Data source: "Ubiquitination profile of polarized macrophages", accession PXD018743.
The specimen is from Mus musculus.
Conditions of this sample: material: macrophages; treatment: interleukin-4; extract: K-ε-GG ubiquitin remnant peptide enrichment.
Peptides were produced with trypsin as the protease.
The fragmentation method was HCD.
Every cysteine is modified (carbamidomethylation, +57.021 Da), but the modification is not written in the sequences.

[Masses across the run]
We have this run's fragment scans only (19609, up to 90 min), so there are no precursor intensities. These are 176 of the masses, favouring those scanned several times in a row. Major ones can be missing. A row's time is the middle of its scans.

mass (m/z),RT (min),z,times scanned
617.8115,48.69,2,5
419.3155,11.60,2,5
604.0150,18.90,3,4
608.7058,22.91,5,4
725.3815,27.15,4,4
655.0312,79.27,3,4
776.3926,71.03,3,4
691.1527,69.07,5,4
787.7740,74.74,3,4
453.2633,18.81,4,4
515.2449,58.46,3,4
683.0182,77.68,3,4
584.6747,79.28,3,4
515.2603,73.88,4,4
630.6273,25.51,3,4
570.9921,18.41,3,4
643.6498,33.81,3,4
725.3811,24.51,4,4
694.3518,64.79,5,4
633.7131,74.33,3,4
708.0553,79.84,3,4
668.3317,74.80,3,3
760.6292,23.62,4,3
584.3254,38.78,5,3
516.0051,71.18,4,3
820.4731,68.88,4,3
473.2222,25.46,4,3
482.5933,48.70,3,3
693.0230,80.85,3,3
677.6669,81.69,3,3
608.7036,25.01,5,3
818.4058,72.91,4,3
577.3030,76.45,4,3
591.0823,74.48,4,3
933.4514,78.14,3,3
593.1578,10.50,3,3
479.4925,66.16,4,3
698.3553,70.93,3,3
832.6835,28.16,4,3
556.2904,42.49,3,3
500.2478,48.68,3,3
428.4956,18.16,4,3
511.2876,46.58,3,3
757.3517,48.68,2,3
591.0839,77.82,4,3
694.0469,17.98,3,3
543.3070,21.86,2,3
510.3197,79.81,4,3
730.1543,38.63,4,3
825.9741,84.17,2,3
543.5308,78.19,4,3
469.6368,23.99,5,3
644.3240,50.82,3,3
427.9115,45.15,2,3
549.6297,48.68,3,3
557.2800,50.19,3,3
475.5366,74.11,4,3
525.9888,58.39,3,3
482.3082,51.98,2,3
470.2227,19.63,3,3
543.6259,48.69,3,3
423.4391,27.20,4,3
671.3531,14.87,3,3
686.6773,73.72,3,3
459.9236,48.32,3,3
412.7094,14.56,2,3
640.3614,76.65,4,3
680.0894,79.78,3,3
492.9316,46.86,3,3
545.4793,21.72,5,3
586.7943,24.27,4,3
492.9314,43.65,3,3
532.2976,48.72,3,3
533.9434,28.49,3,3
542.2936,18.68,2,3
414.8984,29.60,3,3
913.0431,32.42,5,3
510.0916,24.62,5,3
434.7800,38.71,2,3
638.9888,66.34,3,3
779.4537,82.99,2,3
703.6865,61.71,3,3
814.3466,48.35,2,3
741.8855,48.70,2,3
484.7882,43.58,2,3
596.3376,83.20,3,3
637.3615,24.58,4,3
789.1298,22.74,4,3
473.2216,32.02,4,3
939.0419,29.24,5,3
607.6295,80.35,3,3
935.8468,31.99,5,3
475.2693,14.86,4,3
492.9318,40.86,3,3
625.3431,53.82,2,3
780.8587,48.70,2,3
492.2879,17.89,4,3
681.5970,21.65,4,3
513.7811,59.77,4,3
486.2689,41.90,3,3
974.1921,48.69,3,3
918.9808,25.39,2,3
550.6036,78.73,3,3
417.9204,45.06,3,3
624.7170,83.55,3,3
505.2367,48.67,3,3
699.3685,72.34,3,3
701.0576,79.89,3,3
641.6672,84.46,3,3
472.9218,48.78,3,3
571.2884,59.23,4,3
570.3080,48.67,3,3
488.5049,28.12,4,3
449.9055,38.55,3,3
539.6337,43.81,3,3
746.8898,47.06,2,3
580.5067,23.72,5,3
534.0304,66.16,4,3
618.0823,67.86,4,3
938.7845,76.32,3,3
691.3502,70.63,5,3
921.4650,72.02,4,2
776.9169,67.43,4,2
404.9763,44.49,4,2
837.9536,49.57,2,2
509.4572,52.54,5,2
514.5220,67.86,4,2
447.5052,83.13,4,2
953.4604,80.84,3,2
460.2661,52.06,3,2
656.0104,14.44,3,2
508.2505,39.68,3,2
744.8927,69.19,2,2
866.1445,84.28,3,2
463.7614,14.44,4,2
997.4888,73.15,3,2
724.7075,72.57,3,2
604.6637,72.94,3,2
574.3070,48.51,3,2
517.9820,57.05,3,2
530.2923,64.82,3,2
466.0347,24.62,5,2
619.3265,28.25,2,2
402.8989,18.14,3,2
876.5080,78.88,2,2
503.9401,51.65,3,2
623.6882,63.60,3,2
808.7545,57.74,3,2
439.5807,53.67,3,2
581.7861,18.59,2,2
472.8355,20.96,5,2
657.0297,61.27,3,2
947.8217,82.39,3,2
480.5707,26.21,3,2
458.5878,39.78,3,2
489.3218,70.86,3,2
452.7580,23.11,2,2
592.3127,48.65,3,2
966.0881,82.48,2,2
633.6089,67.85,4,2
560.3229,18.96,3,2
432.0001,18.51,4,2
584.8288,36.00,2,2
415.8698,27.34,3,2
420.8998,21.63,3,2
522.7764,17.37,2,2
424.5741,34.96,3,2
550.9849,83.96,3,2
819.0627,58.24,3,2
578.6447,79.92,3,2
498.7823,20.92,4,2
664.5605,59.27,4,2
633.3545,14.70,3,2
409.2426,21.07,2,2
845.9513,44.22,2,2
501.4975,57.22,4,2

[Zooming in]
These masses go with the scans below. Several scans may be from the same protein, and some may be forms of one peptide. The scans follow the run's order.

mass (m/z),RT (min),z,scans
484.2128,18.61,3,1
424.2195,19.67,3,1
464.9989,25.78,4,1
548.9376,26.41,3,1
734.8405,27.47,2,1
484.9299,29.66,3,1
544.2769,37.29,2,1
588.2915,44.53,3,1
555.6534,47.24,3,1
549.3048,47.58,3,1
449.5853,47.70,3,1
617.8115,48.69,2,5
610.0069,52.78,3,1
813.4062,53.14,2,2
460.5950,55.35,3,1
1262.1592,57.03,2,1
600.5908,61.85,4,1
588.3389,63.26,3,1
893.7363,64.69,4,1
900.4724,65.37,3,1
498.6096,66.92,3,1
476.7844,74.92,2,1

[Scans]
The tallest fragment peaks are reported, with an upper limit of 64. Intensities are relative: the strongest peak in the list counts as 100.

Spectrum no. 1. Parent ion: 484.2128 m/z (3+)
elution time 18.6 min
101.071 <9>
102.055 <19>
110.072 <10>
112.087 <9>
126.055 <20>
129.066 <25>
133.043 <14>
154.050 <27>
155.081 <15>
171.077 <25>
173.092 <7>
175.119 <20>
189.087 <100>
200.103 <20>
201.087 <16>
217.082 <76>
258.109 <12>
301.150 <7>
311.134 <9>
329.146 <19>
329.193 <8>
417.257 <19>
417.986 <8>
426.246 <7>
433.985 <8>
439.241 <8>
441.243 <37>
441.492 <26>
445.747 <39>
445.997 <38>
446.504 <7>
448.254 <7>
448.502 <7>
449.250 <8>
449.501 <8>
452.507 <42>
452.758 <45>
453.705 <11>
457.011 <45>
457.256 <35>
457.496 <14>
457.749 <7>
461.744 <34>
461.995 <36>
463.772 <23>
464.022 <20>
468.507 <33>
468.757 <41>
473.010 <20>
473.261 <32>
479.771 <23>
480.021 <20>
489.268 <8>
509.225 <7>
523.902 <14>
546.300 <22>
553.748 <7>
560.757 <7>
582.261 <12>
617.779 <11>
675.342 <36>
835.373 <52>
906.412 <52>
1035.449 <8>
Peak labels: imm E 102.055, imm R-NH3 112.087, imm C(cam) 133.043, y1 175.119, a2 189.087, int. AGA 200.103, b2 217.082, int. EAG 258.109, int. EAGA 329.146, y2 417.257, y6++ 453.705, y7-H2O++ 509.225, y3 546.300, y8++ 553.748, y9++ 582.261, y10++ 617.779, y4 675.342, y5 835.373, y6 906.412, y7 1035.449
Putative IDs:
1. SEAGAEACEEK(+114.04)R, 0.99
Source protein: Centromere protein H (Cenph, Q9QYM8)

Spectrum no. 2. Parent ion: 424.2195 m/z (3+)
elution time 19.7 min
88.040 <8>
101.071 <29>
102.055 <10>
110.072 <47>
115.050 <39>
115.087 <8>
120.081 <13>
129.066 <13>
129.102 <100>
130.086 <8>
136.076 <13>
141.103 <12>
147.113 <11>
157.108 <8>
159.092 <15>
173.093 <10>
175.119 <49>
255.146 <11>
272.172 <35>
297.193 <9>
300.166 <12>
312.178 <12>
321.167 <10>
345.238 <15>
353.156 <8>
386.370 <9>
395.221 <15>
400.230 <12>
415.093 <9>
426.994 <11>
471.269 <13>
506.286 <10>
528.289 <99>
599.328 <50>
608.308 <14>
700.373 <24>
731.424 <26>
Peak labels: a1 88.040, imm Q 101.071, y1-H2O 157.108, y1 175.119, y2-NH3 255.146, y2 272.172, y6++ 300.166, y3 400.230, y4 471.269, y5 528.289, y6 599.328, y7 700.373
Putative IDs:
1. DGGK(+114.04)VTAGAQPR, 0.95
Source protein: Ubiquitin thioesterase otulin (Otulin, Q3UCV8)

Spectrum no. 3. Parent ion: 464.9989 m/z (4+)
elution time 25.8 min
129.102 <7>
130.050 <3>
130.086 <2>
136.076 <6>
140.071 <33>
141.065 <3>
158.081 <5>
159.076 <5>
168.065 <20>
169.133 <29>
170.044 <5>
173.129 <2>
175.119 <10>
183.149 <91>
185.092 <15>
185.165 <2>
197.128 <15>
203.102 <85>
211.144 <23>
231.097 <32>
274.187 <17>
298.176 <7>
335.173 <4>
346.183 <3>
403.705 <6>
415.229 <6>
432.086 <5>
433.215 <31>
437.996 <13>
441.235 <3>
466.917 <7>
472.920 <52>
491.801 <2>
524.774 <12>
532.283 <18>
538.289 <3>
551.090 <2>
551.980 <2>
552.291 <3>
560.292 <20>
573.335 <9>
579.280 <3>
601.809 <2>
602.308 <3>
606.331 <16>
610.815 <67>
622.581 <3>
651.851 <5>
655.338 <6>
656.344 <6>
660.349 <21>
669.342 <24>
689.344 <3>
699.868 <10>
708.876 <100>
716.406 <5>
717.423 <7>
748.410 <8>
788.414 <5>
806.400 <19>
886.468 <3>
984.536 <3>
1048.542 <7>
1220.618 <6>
Peak labels: int. PV-CO 169.133, y1 175.119, int. PI-CO 183.149, int. PV 197.128, a2 203.102, int. PI 211.144, b2 231.097, int. PVT 298.176, y6++ 335.173, y3 346.183, y7++ 403.705, int. TAK(+114.04) 415.229, y4 433.215, b4 441.235, y12+++ 472.920, y8++ 524.774, y5 532.283, b5 538.289, int. TAK(+114.04)H 552.291, y9++ 560.292, y10-H2O++ 601.809, y10-H2O++ isotope 602.308, y10++ 610.815, y11++ 660.349, y6 669.342, y12-H2O++ 699.868, y12++ 708.876, int. PVTAK(+114.04)H 748.410, y7 806.400, y8 1048.542, y10 1220.618
Putative IDs:
1. TEPIPVTAK(+114.04)HHVSGNR, 0.99
Source protein: Mitochondrial peptide methionine sulfoxide reductase (Msra, Q9D6Y7)

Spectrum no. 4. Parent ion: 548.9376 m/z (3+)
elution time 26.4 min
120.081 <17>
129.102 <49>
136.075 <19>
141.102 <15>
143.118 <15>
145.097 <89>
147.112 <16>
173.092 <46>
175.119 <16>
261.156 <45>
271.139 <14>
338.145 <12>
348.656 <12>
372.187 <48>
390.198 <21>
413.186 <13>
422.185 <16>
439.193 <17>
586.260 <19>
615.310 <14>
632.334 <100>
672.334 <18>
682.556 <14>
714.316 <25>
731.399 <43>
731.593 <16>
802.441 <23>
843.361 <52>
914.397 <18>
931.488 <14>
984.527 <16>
Peak labels: imm F 120.081, y1-H2O 129.102, a2 145.097, y1 147.112, b2 173.092, y2 261.156, int. AEH 338.145, b6-H2O++ 348.656, y3-H2O 372.187, y3 390.198, b7++ 422.185, b4 439.193, b5 586.260, y4-NH3 615.310, y4 632.334, y10++ 672.334, b6 714.316, y5 731.399, y6 802.441, b7 843.361, b8 914.397, y7 931.488
Putative IDs:
1. TAEHFQEAVK(+114.04)ENK, 0.99
Source protein: 45 kDa calcium-binding protein (Sdf4, Q61112)

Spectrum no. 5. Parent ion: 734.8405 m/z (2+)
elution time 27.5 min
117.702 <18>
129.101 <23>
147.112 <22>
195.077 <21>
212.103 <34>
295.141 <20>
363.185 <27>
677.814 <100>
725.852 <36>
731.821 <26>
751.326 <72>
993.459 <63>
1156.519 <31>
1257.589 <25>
Peak labels: y1-H2O 129.101, y1 147.112, b2-NH3 195.077, b2 212.103, b3-H2O 295.141, y3 363.185, y10++ 677.814, y6 751.326, y7 993.459, y8 1156.519, y9 1257.589
Putative IDs:
1. NPTYK(+114.04)EVCSEK, 0.99
Source protein: Mitochondrial peptide methionine sulfoxide reductase (Msra, Q9D6Y7)

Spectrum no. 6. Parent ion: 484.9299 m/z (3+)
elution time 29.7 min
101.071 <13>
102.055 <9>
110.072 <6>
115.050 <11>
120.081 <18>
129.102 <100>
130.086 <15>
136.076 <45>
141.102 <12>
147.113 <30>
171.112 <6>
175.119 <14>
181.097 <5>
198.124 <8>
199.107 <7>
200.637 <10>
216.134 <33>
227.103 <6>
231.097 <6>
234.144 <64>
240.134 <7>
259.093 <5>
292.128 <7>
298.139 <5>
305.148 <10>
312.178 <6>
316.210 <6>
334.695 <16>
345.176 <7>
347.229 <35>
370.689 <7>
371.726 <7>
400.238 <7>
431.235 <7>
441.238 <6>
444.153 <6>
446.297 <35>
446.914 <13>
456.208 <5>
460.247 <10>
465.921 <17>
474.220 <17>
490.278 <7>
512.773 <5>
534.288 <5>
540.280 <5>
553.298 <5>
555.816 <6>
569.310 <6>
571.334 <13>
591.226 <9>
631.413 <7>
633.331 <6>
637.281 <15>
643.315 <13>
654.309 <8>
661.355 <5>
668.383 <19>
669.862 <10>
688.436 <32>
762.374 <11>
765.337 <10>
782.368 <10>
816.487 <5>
Peak labels: imm Q 101.071, imm E 102.055, y1-H2O 129.102, y1-NH3 130.086, imm Y 136.076, y1 147.113, b2-H2O 198.124, b2-NH3 199.107, b2 216.134, int. EE-CO 231.097, y2 234.144, int. EE 259.093, int. YQ 292.128, b3 345.176, y3 347.229, y6-NH3++ 400.238, y4 446.297, b4-H2O 456.208, b4 474.220, y7++ 490.278, int. YQK(+114.04)V 633.331, b5 637.281, y5 688.436, b6 765.337, y6 816.487
Putative IDs:
1. SKEEYQK(+114.04)VLSK, 0.99
Source protein: Mitochondrial peptide methionine sulfoxide reductase (Msra, Q9D6Y7)

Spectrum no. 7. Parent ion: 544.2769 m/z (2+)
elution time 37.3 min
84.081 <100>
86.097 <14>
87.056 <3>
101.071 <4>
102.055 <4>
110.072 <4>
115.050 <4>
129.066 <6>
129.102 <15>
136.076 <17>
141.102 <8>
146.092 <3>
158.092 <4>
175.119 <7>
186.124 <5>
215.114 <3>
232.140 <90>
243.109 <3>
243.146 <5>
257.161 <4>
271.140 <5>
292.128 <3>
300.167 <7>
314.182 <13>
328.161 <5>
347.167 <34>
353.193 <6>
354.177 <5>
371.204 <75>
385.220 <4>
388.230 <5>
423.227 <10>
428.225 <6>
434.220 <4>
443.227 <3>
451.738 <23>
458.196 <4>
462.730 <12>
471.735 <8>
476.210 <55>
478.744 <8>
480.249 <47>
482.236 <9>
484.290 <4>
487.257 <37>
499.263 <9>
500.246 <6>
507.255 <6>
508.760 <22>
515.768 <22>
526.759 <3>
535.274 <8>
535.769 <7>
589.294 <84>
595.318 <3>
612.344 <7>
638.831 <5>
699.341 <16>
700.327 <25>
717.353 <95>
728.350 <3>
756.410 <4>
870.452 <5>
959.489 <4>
Peak labels: imm L/I 86.097, a2 101.071, imm E 102.055, b2 129.066, y1-NH3 158.092, y1 175.119, y2-NH3 215.114, y2 232.140, int. GK(+114.04) 300.167, y3 347.167, b3-H2O 353.193, b3-NH3 354.177, b3 371.204, int. GK(+114.04)Q 428.225, y4-H2O 458.196, y7-NH3++ 471.735, y4 476.210, y7++ 480.249, b4-NH3 482.236, int. K(+114.04)QL 484.290, b4 499.263, y8-NH3++ 500.246, y8++ 508.760, p-H2O++ 535.274, p-NH3++ 535.769, y5 589.294, b5-NH3 595.318, b5 612.344, y6-H2O 699.341, y6-NH3 700.327, y6 717.353, y7 959.489
Putative IDs:
1. AGK(+114.04)QLEDGR, 0.99
Source protein: Polyubiquitin-C (Ubc, P0CG50) (or a close relative)

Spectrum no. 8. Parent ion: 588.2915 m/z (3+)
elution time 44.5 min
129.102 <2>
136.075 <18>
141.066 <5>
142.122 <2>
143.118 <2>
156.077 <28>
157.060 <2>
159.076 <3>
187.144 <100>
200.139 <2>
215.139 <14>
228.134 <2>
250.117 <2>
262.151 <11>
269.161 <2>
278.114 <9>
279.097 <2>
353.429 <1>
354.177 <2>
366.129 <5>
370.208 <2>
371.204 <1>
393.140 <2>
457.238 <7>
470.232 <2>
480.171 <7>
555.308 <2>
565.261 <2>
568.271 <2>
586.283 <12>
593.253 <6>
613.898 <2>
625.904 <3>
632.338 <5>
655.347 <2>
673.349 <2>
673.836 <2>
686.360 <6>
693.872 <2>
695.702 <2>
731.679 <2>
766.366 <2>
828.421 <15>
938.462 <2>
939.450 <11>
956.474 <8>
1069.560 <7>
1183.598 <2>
Peak labels: imm Y 136.075, y1 156.077, a2 187.144, int. NI-CO 200.139, b2 215.139, int. NI 228.134, int. YN-CO 250.117, y2 269.161, int. YN 278.114, int. DY 279.097, int. SDY 366.129, y3 370.208, int. QK(+114.04) 371.204, int. DYN 393.140, y4 457.238, y7-NH3++ 470.232, int. SDYN 480.171, y5-H2O 568.271, y5 586.283, y10++ 673.836, y6 828.421, y7-H2O 938.462, y7-NH3 939.450, y7 956.474, y8 1069.560, y9 1183.598
Putative IDs:
1. TLSDYNIQK(+114.04)ESTLH, 0.99
Source protein: Polyubiquitin-C (Ubc, P0CG50) (or a close relative)

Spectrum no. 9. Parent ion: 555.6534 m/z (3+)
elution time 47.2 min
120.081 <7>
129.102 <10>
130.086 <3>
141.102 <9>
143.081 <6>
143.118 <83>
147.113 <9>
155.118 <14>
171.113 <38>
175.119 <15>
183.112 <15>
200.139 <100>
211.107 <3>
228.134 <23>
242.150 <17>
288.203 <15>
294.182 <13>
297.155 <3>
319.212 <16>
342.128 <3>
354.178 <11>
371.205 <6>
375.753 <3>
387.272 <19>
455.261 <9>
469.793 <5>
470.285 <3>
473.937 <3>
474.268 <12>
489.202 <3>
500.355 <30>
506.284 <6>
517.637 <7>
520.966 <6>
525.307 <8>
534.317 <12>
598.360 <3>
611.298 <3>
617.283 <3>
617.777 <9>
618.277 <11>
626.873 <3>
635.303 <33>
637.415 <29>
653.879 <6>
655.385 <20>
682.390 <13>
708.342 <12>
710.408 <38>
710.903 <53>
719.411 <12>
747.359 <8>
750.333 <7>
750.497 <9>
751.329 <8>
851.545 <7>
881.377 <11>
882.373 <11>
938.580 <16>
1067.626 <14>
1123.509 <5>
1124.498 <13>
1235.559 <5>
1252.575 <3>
Peak labels: y1 175.119, a2 200.139, b2-NH3 211.107, b2 228.134, int. IQ 242.150, y2 288.203, y5++ 319.212, int. QK(+114.04) 371.205, y6++ 375.753, y3 387.272, y8++ 469.793, y4 500.355, y12+++ 517.637, y9-H2O++ 525.307, y9++ 534.317, y5 637.415, y10++ 655.385, y11-H2O++ 710.408, y11-NH3++ 710.903, y11++ 719.411, y6 750.497, y7 851.545, y8 938.580, y9 1067.626
Putative IDs:
1. NIQK(+114.04)ESTLHLVLR, 0.99
Source protein: Polyubiquitin-C (Ubc, P0CG50) (or a close relative)

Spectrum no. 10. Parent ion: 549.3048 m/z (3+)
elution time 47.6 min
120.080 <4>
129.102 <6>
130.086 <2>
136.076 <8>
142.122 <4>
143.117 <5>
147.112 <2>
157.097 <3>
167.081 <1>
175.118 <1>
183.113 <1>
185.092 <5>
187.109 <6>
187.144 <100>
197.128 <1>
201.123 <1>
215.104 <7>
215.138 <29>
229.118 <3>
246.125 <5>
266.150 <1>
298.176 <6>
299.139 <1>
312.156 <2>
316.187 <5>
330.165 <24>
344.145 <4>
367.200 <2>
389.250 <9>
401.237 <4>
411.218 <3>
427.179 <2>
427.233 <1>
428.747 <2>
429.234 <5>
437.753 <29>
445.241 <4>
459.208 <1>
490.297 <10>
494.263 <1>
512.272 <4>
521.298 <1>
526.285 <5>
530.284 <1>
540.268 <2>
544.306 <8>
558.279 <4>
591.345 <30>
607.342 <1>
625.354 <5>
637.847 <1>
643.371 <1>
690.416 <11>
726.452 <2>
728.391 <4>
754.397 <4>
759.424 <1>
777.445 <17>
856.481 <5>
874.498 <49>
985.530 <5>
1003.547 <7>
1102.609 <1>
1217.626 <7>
Peak labels: y1-H2O 129.102, y1-NH3 130.086, y1 147.112, int. PS-CO 157.097, int. PS-H2O 167.081, int. VT-H2O 183.113, int. PS 185.092, int. SV 187.109, a2 187.144, b2-H2O 197.128, int. VT 201.123, int. DV 215.104, b2 215.138, int. LD 229.118, b3-H2O 298.176, int. TLD-H2O 312.156, b3 316.187, int. TLD 330.165, int. DVE 344.145, y2 389.250, int. TTK(+114.04)-H2O 427.233, y7-H2O++ 428.747, int. TLDV 429.234, y7++ 437.753, int. TTK(+114.04) 445.241, y3 490.297, b5-H2O 526.285, int. VTTK(+114.04) 544.306, y4 591.345, b6-H2O 625.354, b6 643.371, y5 690.416, int. PSVTTK(+114.04) 728.391, b7-H2O 754.397, y6 777.445, y7-H2O 856.481, y7 874.498, y8-H2O 985.530, y8 1003.547, y9 1102.609, y10 1217.626
Putative IDs:
1. TITLDVEPSVTTK(+114.04)K, 0.99
Source protein: Polyubiquitin-C (Ubc, P0CG50)

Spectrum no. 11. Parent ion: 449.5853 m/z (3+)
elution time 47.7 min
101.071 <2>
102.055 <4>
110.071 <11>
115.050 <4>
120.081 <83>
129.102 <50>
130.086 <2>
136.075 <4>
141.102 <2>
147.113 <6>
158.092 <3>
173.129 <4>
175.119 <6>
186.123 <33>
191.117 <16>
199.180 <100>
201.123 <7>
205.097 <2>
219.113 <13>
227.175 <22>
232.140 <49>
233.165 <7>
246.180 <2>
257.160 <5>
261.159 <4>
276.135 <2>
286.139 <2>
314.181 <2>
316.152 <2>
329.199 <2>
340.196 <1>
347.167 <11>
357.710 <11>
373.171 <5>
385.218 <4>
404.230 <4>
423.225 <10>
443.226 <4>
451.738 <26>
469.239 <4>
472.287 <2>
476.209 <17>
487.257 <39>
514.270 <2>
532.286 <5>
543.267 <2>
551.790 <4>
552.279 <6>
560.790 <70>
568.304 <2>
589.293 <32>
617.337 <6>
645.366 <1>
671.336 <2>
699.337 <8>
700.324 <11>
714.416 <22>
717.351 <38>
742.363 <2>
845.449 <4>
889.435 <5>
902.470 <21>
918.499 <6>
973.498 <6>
Relative to scan 7, this peptide measures about 259.19 Da heavier. Shared peaks include that scan's y1, y2, y3, y4, y5 and y6.
Peak labels: imm Q 101.071, imm E 102.055, imm F 120.081, y1-NH3 158.092, y1 175.119, int. GK 186.123, int. FA-CO 191.117, a2 199.180, int. FA 219.113, b2 227.175, y2 232.140, int. IF-CO 233.165, int. KQ 257.160, int. IF 261.159, int. FAG 276.135, int. GKQ 314.181, y3 347.167, int. AGKQ 385.218, int. FAGK 404.230, y7++ 423.225, y8-NH3++ 443.226, y8++ 451.738, y4 476.209, y9++ 487.257, y10-H2O++ 551.790, y10-NH3++ 552.279, y10++ 560.790, y5 589.293, y11++ 617.337, y6-H2O 699.337, y6-NH3 700.324, y6 717.351, y7 845.449, y8 902.470, y9 973.498
Putative IDs:
1. LIFAGKQLEDGR, 0.99
Source protein: Polyubiquitin-C (Ubc, P0CG50) (or a close relative)

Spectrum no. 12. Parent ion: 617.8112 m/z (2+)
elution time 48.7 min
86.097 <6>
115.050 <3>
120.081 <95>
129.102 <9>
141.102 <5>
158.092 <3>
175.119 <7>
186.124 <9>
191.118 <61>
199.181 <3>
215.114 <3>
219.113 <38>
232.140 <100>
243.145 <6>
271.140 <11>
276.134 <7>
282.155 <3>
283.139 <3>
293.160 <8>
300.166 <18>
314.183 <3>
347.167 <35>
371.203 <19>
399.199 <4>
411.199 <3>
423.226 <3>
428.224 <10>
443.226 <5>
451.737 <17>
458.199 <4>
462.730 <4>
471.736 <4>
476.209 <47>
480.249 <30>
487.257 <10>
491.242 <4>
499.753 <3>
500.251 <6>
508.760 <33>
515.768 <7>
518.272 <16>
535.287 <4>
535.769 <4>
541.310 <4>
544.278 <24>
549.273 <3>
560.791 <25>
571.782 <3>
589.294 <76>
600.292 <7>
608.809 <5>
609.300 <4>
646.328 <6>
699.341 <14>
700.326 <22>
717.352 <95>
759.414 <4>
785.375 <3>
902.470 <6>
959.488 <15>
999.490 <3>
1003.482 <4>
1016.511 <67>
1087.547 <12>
Relative to scan 7, this peptide measures about 147.07 Da heavier. Recurring here: that scan's y2, y3, y4, y5, y6, y7, y7++ and y8++. Shifted by that mass: scan 7's b2 to 276.134 (b3 here), b3 to 518.272 (b4 here), b4 to 646.328 (b5 here), b5 to 759.414 (b6 here).
Peak labels: imm L/I 86.097, imm F 120.081, y1-NH3 158.092, y1 175.119, a2 191.118, y2-NH3 215.114, b2 219.113, y2 232.140, b3 276.134, int. GK(+114.04) 300.166, y3 347.167, b6-H2O++ 371.203, int. GK(+114.04)Q 428.224, y4-H2O 458.199, y7-NH3++ 471.736, y4 476.209, y7++ 480.249, y8-H2O++ 499.753, y8-NH3++ 500.251, y8++ 508.760, b4 518.272, y9-NH3++ 535.769, int. GK(+114.04)QL 541.310, y9++ 544.278, y5 589.294, p-H2O++ 608.809, p-NH3++ 609.300, b5 646.328, y6-H2O 699.341, y6-NH3 700.326, y6 717.352, b6 759.414, y7 959.488, y8-NH3 999.490, b8 1003.482, y8 1016.511, y9 1087.547
Putative IDs:
1. FAGK(+114.04)QLEDGR, 0.99
Source protein: Polyubiquitin-C (Ubc, P0CG50) (or a close relative)

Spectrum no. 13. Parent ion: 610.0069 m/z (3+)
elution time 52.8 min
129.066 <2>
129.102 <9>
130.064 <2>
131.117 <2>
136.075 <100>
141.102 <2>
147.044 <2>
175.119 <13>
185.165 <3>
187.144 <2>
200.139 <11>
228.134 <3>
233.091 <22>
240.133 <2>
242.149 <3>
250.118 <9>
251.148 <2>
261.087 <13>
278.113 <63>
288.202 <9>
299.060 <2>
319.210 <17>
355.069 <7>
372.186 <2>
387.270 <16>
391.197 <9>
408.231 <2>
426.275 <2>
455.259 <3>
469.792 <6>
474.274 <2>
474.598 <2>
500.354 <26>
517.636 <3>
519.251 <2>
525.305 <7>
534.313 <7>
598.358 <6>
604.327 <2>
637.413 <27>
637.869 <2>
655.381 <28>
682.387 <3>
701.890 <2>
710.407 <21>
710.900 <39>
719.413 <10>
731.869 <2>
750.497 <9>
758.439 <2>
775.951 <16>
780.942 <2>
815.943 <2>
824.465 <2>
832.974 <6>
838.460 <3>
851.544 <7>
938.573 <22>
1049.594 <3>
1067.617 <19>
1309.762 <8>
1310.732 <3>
Against scan 9, this peptide measures about 163.06 Da heavier. Shared peaks include that scan's y7, y8, y8++, y9, y9++, y10++, y11++ and y12+++. Shifted by that mass: that scan's b2 to 391.197 (b3 here).
Peak labels: imm Y 136.075, y1 175.119, int. NI-CO 200.139, int. NI 228.134, int. IQ 242.149, a2 250.118, int. LH 251.148, b2-NH3 261.087, b2 278.113, y2 288.202, y5++ 319.210, int. K(+114.04)E 372.186, y3 387.270, b3 391.197, y7++ 426.275, y8++ 469.792, y4 500.354, y12+++ 517.636, b4 519.251, y9-H2O++ 525.305, y9++ 534.313, p-NH3+++ 604.327, y5 637.413, y10++ 655.381, y11-H2O++ 710.407, y11-NH3++ 710.900, y11++ 719.413, y6 750.497, y12++ 775.951, y13-NH3++ 824.465, y13++ 832.974, y7 851.544, y8 938.573, y9 1067.617, y10 1309.762
Putative IDs:
1. YNIQK(+114.04)ESTLHLVLR, 0.99
Source protein: Polyubiquitin-C (Ubc, P0CG50) (or a close relative)

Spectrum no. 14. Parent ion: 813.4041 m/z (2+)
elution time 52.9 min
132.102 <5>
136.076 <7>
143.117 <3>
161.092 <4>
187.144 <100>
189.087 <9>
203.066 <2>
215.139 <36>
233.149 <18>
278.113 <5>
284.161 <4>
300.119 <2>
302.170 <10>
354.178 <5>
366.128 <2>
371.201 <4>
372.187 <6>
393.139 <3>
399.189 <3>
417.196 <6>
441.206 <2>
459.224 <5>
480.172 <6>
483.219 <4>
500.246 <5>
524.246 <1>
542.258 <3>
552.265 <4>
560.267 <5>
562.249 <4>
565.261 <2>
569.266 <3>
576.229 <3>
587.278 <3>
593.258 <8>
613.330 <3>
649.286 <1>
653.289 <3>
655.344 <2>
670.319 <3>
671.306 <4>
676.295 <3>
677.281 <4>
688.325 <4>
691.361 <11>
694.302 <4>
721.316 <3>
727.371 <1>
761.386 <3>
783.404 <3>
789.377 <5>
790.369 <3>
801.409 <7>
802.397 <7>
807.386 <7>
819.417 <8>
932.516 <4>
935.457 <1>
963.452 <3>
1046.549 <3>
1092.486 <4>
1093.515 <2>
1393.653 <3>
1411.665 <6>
Against scan 8, the neutral mass is about 137.06 Da lighter. Recurring here: scan 8's b2. Shifted by that mass: that scan's y2 to 132.102 (y1 here), y3 to 233.149 (y2 here), y6 to 691.361 (y5 here), y7 to 819.417 (y6 here), y9 to 1046.549 (y8 here).
Peak labels: y1 132.102, imm Y 136.076, int. ST-CO 161.092, a2 187.144, int. ST 189.087, int. SD 203.066, b2 215.139, y2 233.149, int. YN 278.113, b3-H2O 284.161, b3 302.170, int. K(+114.04)E-H2O 354.178, int. SDY 366.128, int. QK(+114.04) 371.201, int. K(+114.04)E 372.187, int. DYN 393.139, b4-H2O 399.189, b4 417.196, int. SDYN 480.172, int. QK(+114.04)E 500.246, int. K(+114.04)EST 560.267, b5-H2O 562.249, int. QK(+114.04)ES 587.278, int. IQK(+114.04)E 613.330, b6-H2O 676.295, b6-NH3 677.281, b11-H2O++ 688.325, y5 691.361, b6 694.302, b7-H2O 789.377, b7-NH3 790.369, y6-H2O 801.409, y6-NH3 802.397, b7 807.386, y6 819.417, y8 1046.549, b11 1393.653, y11 1411.665
Putative IDs:
1. TLSDYNIQK(+114.04)ESTL, 0.99
Source protein: Polyubiquitin-C (Ubc, P0CG50) (or a close relative)

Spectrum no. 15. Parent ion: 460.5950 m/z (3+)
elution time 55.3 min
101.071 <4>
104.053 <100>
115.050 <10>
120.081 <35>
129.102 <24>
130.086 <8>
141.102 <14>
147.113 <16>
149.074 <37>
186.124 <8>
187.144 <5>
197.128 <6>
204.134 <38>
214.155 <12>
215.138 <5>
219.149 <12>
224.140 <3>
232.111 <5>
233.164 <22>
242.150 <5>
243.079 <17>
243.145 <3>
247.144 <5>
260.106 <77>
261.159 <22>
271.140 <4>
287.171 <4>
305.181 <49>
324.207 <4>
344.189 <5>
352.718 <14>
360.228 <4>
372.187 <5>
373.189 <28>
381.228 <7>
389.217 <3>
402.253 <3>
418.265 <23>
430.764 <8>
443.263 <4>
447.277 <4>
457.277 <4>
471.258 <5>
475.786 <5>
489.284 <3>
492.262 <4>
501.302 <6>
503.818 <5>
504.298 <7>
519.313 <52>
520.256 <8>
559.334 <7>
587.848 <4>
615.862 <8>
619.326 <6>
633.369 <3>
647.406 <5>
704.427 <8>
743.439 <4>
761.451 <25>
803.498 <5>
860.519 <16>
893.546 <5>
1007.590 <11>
Peak labels: imm Q 101.071, imm M 104.053, b2 115.050, imm F 120.081, y1-H2O 129.102, y1-NH3 130.086, y1 147.113, y2-H2O 186.124, int. TL-CO 187.144, int. TL-H2O 197.128, y2 204.134, int. QI-CO 214.155, int. TL 215.138, int. FV-CO 219.149, int. MQ-CO 232.111, int. IF-CO 233.164, int. QI 242.150, int. FV 247.144, int. MQ 260.106, int. IF 261.159, y3-H2O 287.171, y3 305.181, y6++ 324.207, int. IFV 360.228, int. MQI 373.189, int. QIF 389.217, y4 418.265, y8++ 447.277, y5-H2O 501.302, y9++ 503.818, y5 519.313, int. MQIF 520.256, y10-NH3++ 559.334, y11++ 633.369, y6 647.406, y8 893.546
Putative IDs:
1. GGMQIFVKTLTGK, 0.99
Source protein: Polyubiquitin-C (Ubc, P0CG50) (or a close relative)

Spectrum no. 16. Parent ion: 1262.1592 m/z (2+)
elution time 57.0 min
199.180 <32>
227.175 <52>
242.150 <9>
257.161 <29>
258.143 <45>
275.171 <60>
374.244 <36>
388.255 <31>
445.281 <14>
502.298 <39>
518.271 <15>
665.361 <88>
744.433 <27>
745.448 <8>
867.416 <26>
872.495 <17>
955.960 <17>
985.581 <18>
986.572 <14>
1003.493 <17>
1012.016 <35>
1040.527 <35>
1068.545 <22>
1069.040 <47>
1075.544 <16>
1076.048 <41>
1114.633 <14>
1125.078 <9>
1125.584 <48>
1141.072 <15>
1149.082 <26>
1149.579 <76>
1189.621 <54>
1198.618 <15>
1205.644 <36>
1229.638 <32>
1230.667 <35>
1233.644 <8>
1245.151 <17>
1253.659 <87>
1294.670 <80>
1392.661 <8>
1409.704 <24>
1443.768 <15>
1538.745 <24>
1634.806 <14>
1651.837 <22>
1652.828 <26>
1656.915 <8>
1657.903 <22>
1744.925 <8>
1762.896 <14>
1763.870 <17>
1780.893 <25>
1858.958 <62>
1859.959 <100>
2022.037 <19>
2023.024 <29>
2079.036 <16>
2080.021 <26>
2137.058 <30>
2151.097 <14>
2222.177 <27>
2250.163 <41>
Compared with scan 11, the neutral mass is about 1176.57 Da heavier. The peaks in common include scan 11's b2. Shifted by that mass, divided by the ion's charge: scan 11's y8 to 2079.036 (y17 here), y9++ to 1075.544 (y18++ here), y10++ to 1149.082 (y19++ here), y11++ to 1205.644 (y20++ here).
Peak labels: a2 199.180, b2 227.175, int. QL 242.150, y2-H2O 257.161, y2-NH3 258.143, y2 275.171, b3 374.244, y3 388.255, b4 445.281, b5 502.298, int. FAGK(+114.04) 518.271, y5 665.361, b6 744.433, y7 867.416, b7 872.495, b8 985.581, b18++ 1068.545, b18++ isotope 1069.040, y18++ 1075.544, y18++ isotope 1076.048, b9 1114.633, b19++ 1125.078, y19++ 1149.082, y20++ 1205.644, b10 1229.638, p-NH3++ 1253.659, y11 1294.670, y12-NH3 1392.661, y12 1409.704, y13 1538.745, y14-NH3 1634.806, y14 1651.837, y14 isotope 1652.828, b14 1656.915, y15-NH3 1762.896, b16 1858.958, b16 isotope 1859.959, b17 2022.037, b17 isotope 2023.024, y17 2079.036
Putative IDs:
1. LIFAGK(+114.04)QLEDGRTLSDYNIQK, 0.99
Source protein: Polyubiquitin-C (Ubc, P0CG50) (or a close relative)

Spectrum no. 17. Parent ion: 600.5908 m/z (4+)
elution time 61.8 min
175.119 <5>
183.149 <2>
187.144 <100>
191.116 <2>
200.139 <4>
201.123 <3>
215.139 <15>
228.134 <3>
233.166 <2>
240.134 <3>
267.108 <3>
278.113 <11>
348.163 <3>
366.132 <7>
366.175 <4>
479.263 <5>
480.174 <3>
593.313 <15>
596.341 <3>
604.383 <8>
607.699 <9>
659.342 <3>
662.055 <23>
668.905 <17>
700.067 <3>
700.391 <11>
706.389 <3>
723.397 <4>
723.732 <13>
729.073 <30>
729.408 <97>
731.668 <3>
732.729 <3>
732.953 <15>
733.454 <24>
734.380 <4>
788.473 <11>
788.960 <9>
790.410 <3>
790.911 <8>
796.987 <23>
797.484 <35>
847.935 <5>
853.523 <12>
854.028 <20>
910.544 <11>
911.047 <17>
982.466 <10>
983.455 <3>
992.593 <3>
Peak labels: y1 175.119, a2 187.144, int. NI-CO 200.139, int. LS 201.123, b2 215.139, int. NI 228.134, int. YN 278.113, int. SDYN 480.174, y10++ 604.383, y11++ 668.905, y17+++ 700.067, y18+++ 729.073, y12++ 732.953, y12++ isotope 733.454, y13-NH3++ 788.473, y13++ 796.987, y13++ isotope 797.484, y14++ 853.523, y14++ isotope 854.028, y15++ 910.544, y15++ isotope 911.047
Putative IDs:
1. TLSDYNIQKESTLHLVLRLR, 0.90
Source protein: Polyubiquitin-C (Ubc, P0CG50) (or a close relative)

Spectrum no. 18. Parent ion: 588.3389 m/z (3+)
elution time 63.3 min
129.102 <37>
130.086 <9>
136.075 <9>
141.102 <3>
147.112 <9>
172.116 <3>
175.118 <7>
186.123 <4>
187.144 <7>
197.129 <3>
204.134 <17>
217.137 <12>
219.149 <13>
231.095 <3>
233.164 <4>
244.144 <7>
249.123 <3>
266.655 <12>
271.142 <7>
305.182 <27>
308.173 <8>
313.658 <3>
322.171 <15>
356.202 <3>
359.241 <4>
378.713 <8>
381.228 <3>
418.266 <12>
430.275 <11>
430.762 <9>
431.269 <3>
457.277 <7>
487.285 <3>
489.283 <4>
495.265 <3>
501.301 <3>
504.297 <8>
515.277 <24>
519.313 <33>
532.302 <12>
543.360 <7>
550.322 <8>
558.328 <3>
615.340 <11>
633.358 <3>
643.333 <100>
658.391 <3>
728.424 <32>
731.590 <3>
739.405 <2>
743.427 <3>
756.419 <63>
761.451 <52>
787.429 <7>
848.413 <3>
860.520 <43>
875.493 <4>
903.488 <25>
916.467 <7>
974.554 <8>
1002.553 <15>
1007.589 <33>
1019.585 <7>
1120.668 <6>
Against scan 15, the neutral mass is about 383.23 Da heavier. Shared peaks include scan 15's y1, y2, y3, y4 and y5.
Peak labels: y1-H2O 129.102, y1-NH3 130.086, y1 147.112, y2-H2O 186.123, y2 204.134, y3 305.182, b6-NH3++ 313.658, b6++ 322.171, b7++ 378.713, y6++ 381.228, y4 418.266, y7++ 430.762, int. K(+114.04)TL 457.277, int. FVK(+114.04) 489.283, y5-H2O 501.301, y8++ 504.297, b5 515.277, y5 519.313, int. K(+114.04)TLT 558.328, a6 615.340, b6 643.333, a7 728.424, b7 756.419, y6 761.451, y7 860.520, a8 875.493, b8 903.488, a9 974.554, b9 1002.553, y8 1007.589, y9 1120.668
Putative IDs:
1. LRGGMQIFVK(+114.04)TLTGK, 0.99
Source protein: Polyubiquitin-C (Ubc, P0CG50) (or a close relative)

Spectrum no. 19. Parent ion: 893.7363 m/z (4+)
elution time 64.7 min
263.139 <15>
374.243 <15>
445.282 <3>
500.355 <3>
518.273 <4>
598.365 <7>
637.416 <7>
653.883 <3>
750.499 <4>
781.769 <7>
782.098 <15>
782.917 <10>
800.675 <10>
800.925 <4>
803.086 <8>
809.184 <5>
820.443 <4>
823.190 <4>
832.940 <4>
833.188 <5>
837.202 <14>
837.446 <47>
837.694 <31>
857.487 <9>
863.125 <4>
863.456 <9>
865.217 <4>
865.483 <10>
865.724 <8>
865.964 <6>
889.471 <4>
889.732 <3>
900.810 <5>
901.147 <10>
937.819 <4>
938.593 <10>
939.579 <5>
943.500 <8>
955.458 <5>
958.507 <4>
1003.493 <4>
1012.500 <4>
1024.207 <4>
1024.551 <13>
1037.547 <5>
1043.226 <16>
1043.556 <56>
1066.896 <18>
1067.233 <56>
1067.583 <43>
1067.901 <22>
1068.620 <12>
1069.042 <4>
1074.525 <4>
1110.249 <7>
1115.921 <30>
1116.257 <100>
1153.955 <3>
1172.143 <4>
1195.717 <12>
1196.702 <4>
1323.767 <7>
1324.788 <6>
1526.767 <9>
Against scan 16, the neutral mass is about 1048.61 Da heavier. Shared peaks include that scan's b3 and b4. Shifted by that mass: that scan's y2 to 1323.767 (y11 here).
Peak labels: b3 374.243, b4 445.282, y4 500.355, int. FAGK(+114.04) 518.273, y10++ 598.365, y5 637.416, y11-NH3++ 653.883, y6 750.499, y20+++ 781.769, y20+++ isotope 782.098, b14-NH3++ 820.443, y14++ 857.487, y22+++ 863.125, b15-H2O++ 863.456, p-NH3++++ 889.471, y23+++ 900.810, y23+++ isotope 901.147, y8 938.593, y24+++ 943.500, y16++ 958.507, y25+++ 1024.207, y26+++ 1043.226, y26+++ isotope 1043.556, y27+++ 1066.896, y27+++ isotope 1067.233, y28+++ 1115.921, y28+++ isotope 1116.257, y20++ 1172.143, y10 1195.717, y11 1323.767, b13-NH3 1526.767
Putative IDs:
1. LIFAGK(+114.04)QLEDGRTLSDYNIQKESTLHLVLR, 0.99
Source protein: Polyubiquitin-C (Ubc, P0CG50) (or a close relative)

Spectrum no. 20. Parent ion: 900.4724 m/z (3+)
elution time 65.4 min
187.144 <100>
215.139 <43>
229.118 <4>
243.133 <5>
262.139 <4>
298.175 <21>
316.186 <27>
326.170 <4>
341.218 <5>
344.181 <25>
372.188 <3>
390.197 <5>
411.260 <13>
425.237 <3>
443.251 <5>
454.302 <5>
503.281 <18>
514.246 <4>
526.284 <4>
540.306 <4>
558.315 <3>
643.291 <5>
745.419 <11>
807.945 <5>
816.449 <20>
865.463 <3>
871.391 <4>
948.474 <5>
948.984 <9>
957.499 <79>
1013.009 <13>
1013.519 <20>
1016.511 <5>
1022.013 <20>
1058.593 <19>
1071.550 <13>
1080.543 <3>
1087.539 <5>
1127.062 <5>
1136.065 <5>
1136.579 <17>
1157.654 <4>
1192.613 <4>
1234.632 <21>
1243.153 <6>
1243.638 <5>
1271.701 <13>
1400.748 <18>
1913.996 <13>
Peak labels: -
Putative IDs: unassigned

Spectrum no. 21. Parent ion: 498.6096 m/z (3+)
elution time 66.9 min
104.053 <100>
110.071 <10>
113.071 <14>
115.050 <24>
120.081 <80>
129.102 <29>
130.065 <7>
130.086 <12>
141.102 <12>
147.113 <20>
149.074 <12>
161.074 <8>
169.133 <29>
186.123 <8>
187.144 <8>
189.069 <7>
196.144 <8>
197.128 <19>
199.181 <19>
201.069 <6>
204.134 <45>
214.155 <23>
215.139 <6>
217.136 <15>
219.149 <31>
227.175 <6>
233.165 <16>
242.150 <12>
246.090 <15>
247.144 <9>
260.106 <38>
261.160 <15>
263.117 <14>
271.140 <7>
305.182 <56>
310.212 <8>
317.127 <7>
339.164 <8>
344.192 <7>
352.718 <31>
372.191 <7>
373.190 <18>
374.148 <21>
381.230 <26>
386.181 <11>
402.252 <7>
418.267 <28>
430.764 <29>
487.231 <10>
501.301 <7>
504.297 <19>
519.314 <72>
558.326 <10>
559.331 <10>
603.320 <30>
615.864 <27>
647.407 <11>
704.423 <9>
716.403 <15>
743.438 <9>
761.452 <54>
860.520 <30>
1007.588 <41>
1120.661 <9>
Relative to scan 15, the neutral mass is about 114.04 Da heavier. Recurring here: that scan's b2, y1, y2, y3, y4 and y5. Shifted by that mass, divided by the ion's charge: scan 15's y6 to 761.452, y6++ to 381.230, y8 to 1007.588, y8++ to 504.297.
Peak labels: imm M 104.053, b2 115.050, imm F 120.081, y1-H2O 129.102, y1-NH3 130.086, y1 147.113, int. GM-CO 161.074, y2-H2O 186.123, int. TL-CO 187.144, int. GM 189.069, int. TL-H2O 197.128, y2 204.134, int. QI-CO 214.155, int. TL 215.139, int. FV-CO 219.149, int. IF-CO 233.165, int. QI 242.150, b3 246.090, int. FV 247.144, int. MQ 260.106, int. IF 261.160, y3 305.182, int. GMQ 317.127, int. K(+114.04)T 344.192, int. MQI 373.190, b4 374.148, y6++ 381.230, y4 418.267, y7++ 430.764, b5 487.231, y5-H2O 501.301, y8++ 504.297, y5 519.314, int. K(+114.04)TLT 558.326, y10-H2O++ 615.864, y6-H2O 743.438, y6 761.452, y7 860.520, y8 1007.588
Putative IDs:
1. GGMQIFVK(+114.04)TLTGK, 0.99
Source protein: Polyubiquitin-C (Ubc, P0CG50) (or a close relative)

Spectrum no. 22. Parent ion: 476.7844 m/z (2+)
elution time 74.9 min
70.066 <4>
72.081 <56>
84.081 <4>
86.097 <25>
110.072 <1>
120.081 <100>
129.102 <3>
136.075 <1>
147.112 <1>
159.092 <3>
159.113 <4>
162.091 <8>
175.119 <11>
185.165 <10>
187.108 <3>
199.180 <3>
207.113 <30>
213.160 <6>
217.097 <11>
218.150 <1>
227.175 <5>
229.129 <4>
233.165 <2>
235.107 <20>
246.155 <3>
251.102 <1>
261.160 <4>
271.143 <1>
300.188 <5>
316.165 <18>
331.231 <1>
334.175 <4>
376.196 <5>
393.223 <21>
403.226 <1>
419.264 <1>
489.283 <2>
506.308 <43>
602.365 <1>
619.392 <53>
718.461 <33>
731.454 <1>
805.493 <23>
Peak labels: imm V 72.081, imm L/I 86.097, imm F 120.081, int. SV-CO 159.113, y1 175.119, int. VL-CO 185.165, int. SV 187.108, int. LL-CO 199.180, a2 207.113, int. VL 213.160, b2-H2O 217.097, int. LL 227.175, y2-NH3 229.129, int. LF-CO 233.165, b2 235.107, y2 246.155, int. LF 261.160, b3-H2O 316.165, b3 334.175, y3-NH3 376.196, y3 393.223, y4-NH3 489.283, y4 506.308, y5-NH3 602.365, y5 619.392, y6 718.461, y7 805.493
Putative IDs:
1. FSVLLFAR, 0.99
Source protein: Ubiquitin thioesterase otulin (Otulin, Q3UCV8)

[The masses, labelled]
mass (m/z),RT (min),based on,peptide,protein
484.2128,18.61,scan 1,SEAGAEACEEK(+114.04)R,Cenph
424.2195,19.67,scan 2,DGGK(+114.04)VTAGAQPR,Otulin
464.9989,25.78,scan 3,TEPIPVTAK(+114.04)HHVSGNR,Msra
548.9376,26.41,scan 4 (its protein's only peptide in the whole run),TAEHFQEAVK(+114.04)ENK,Sdf4 (rests on one peptide)
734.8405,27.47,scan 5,NPTYK(+114.04)EVCSEK,Msra
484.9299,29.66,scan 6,SKEEYQK(+114.04)VLSK,Msra
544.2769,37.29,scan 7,AGK(+114.04)QLEDGR,Ubc (or a close relative)
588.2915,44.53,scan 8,TLSDYNIQK(+114.04)ESTLH,Ubc (or a close relative)
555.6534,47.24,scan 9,NIQK(+114.04)ESTLHLVLR,Ubc (or a close relative)
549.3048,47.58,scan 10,TITLDVEPSVTTK(+114.04)K,Ubc
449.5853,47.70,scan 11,LIFAGKQLEDGR,Ubc (or a close relative)
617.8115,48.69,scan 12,FAGK(+114.04)QLEDGR,Ubc (or a close relative)
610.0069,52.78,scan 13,YNIQK(+114.04)ESTLHLVLR,Ubc (or a close relative)
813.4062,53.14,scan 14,TLSDYNIQK(+114.04)ESTL,Ubc (or a close relative)
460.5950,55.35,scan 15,GGMQIFVKTLTGK,Ubc (or a close relative)
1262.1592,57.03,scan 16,LIFAGK(+114.04)QLEDGRTLSDYNIQK,Ubc (or a close relative)
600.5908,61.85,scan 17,TLSDYNIQKESTLHLVLRLR,Ubc (or a close relative)
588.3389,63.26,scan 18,LRGGMQIFVK(+114.04)TLTGK,Ubc (or a close relative)
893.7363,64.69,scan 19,LIFAGK(+114.04)QLEDGRTLSDYNIQKESTLHLVLR,Ubc (or a close relative)
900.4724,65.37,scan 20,unassigned,-
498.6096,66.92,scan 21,GGMQIFVK(+114.04)TLTGK,Ubc (or a close relative)
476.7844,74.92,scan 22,FSVLLFAR,Otulin

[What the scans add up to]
- Scans 2 and 22: 2 peptides of Ubiquitin thioesterase otulin (Otulin, Q3UCV8). These scans cover residues 31-42 and 256-263 of its 352 residues.
- Scans 3, 5 and 6: 3 peptides of Mitochondrial peptide methionine sulfoxide reductase (Msra, Q9D6Y7). These scans cover residues 39-54, 100-110 and 173-183 of its 233 residues.
- Scans 7, 8, 9, 10, 11, 12, 13, 14, 15, 16, 17, 18, 19 and 21: 13 peptides of Polyubiquitin-C (Ubc, P0CG50). These scans cover residues 43-87 and 696-709 of its 734 residues. 12 of the peptides could also come from a close relative.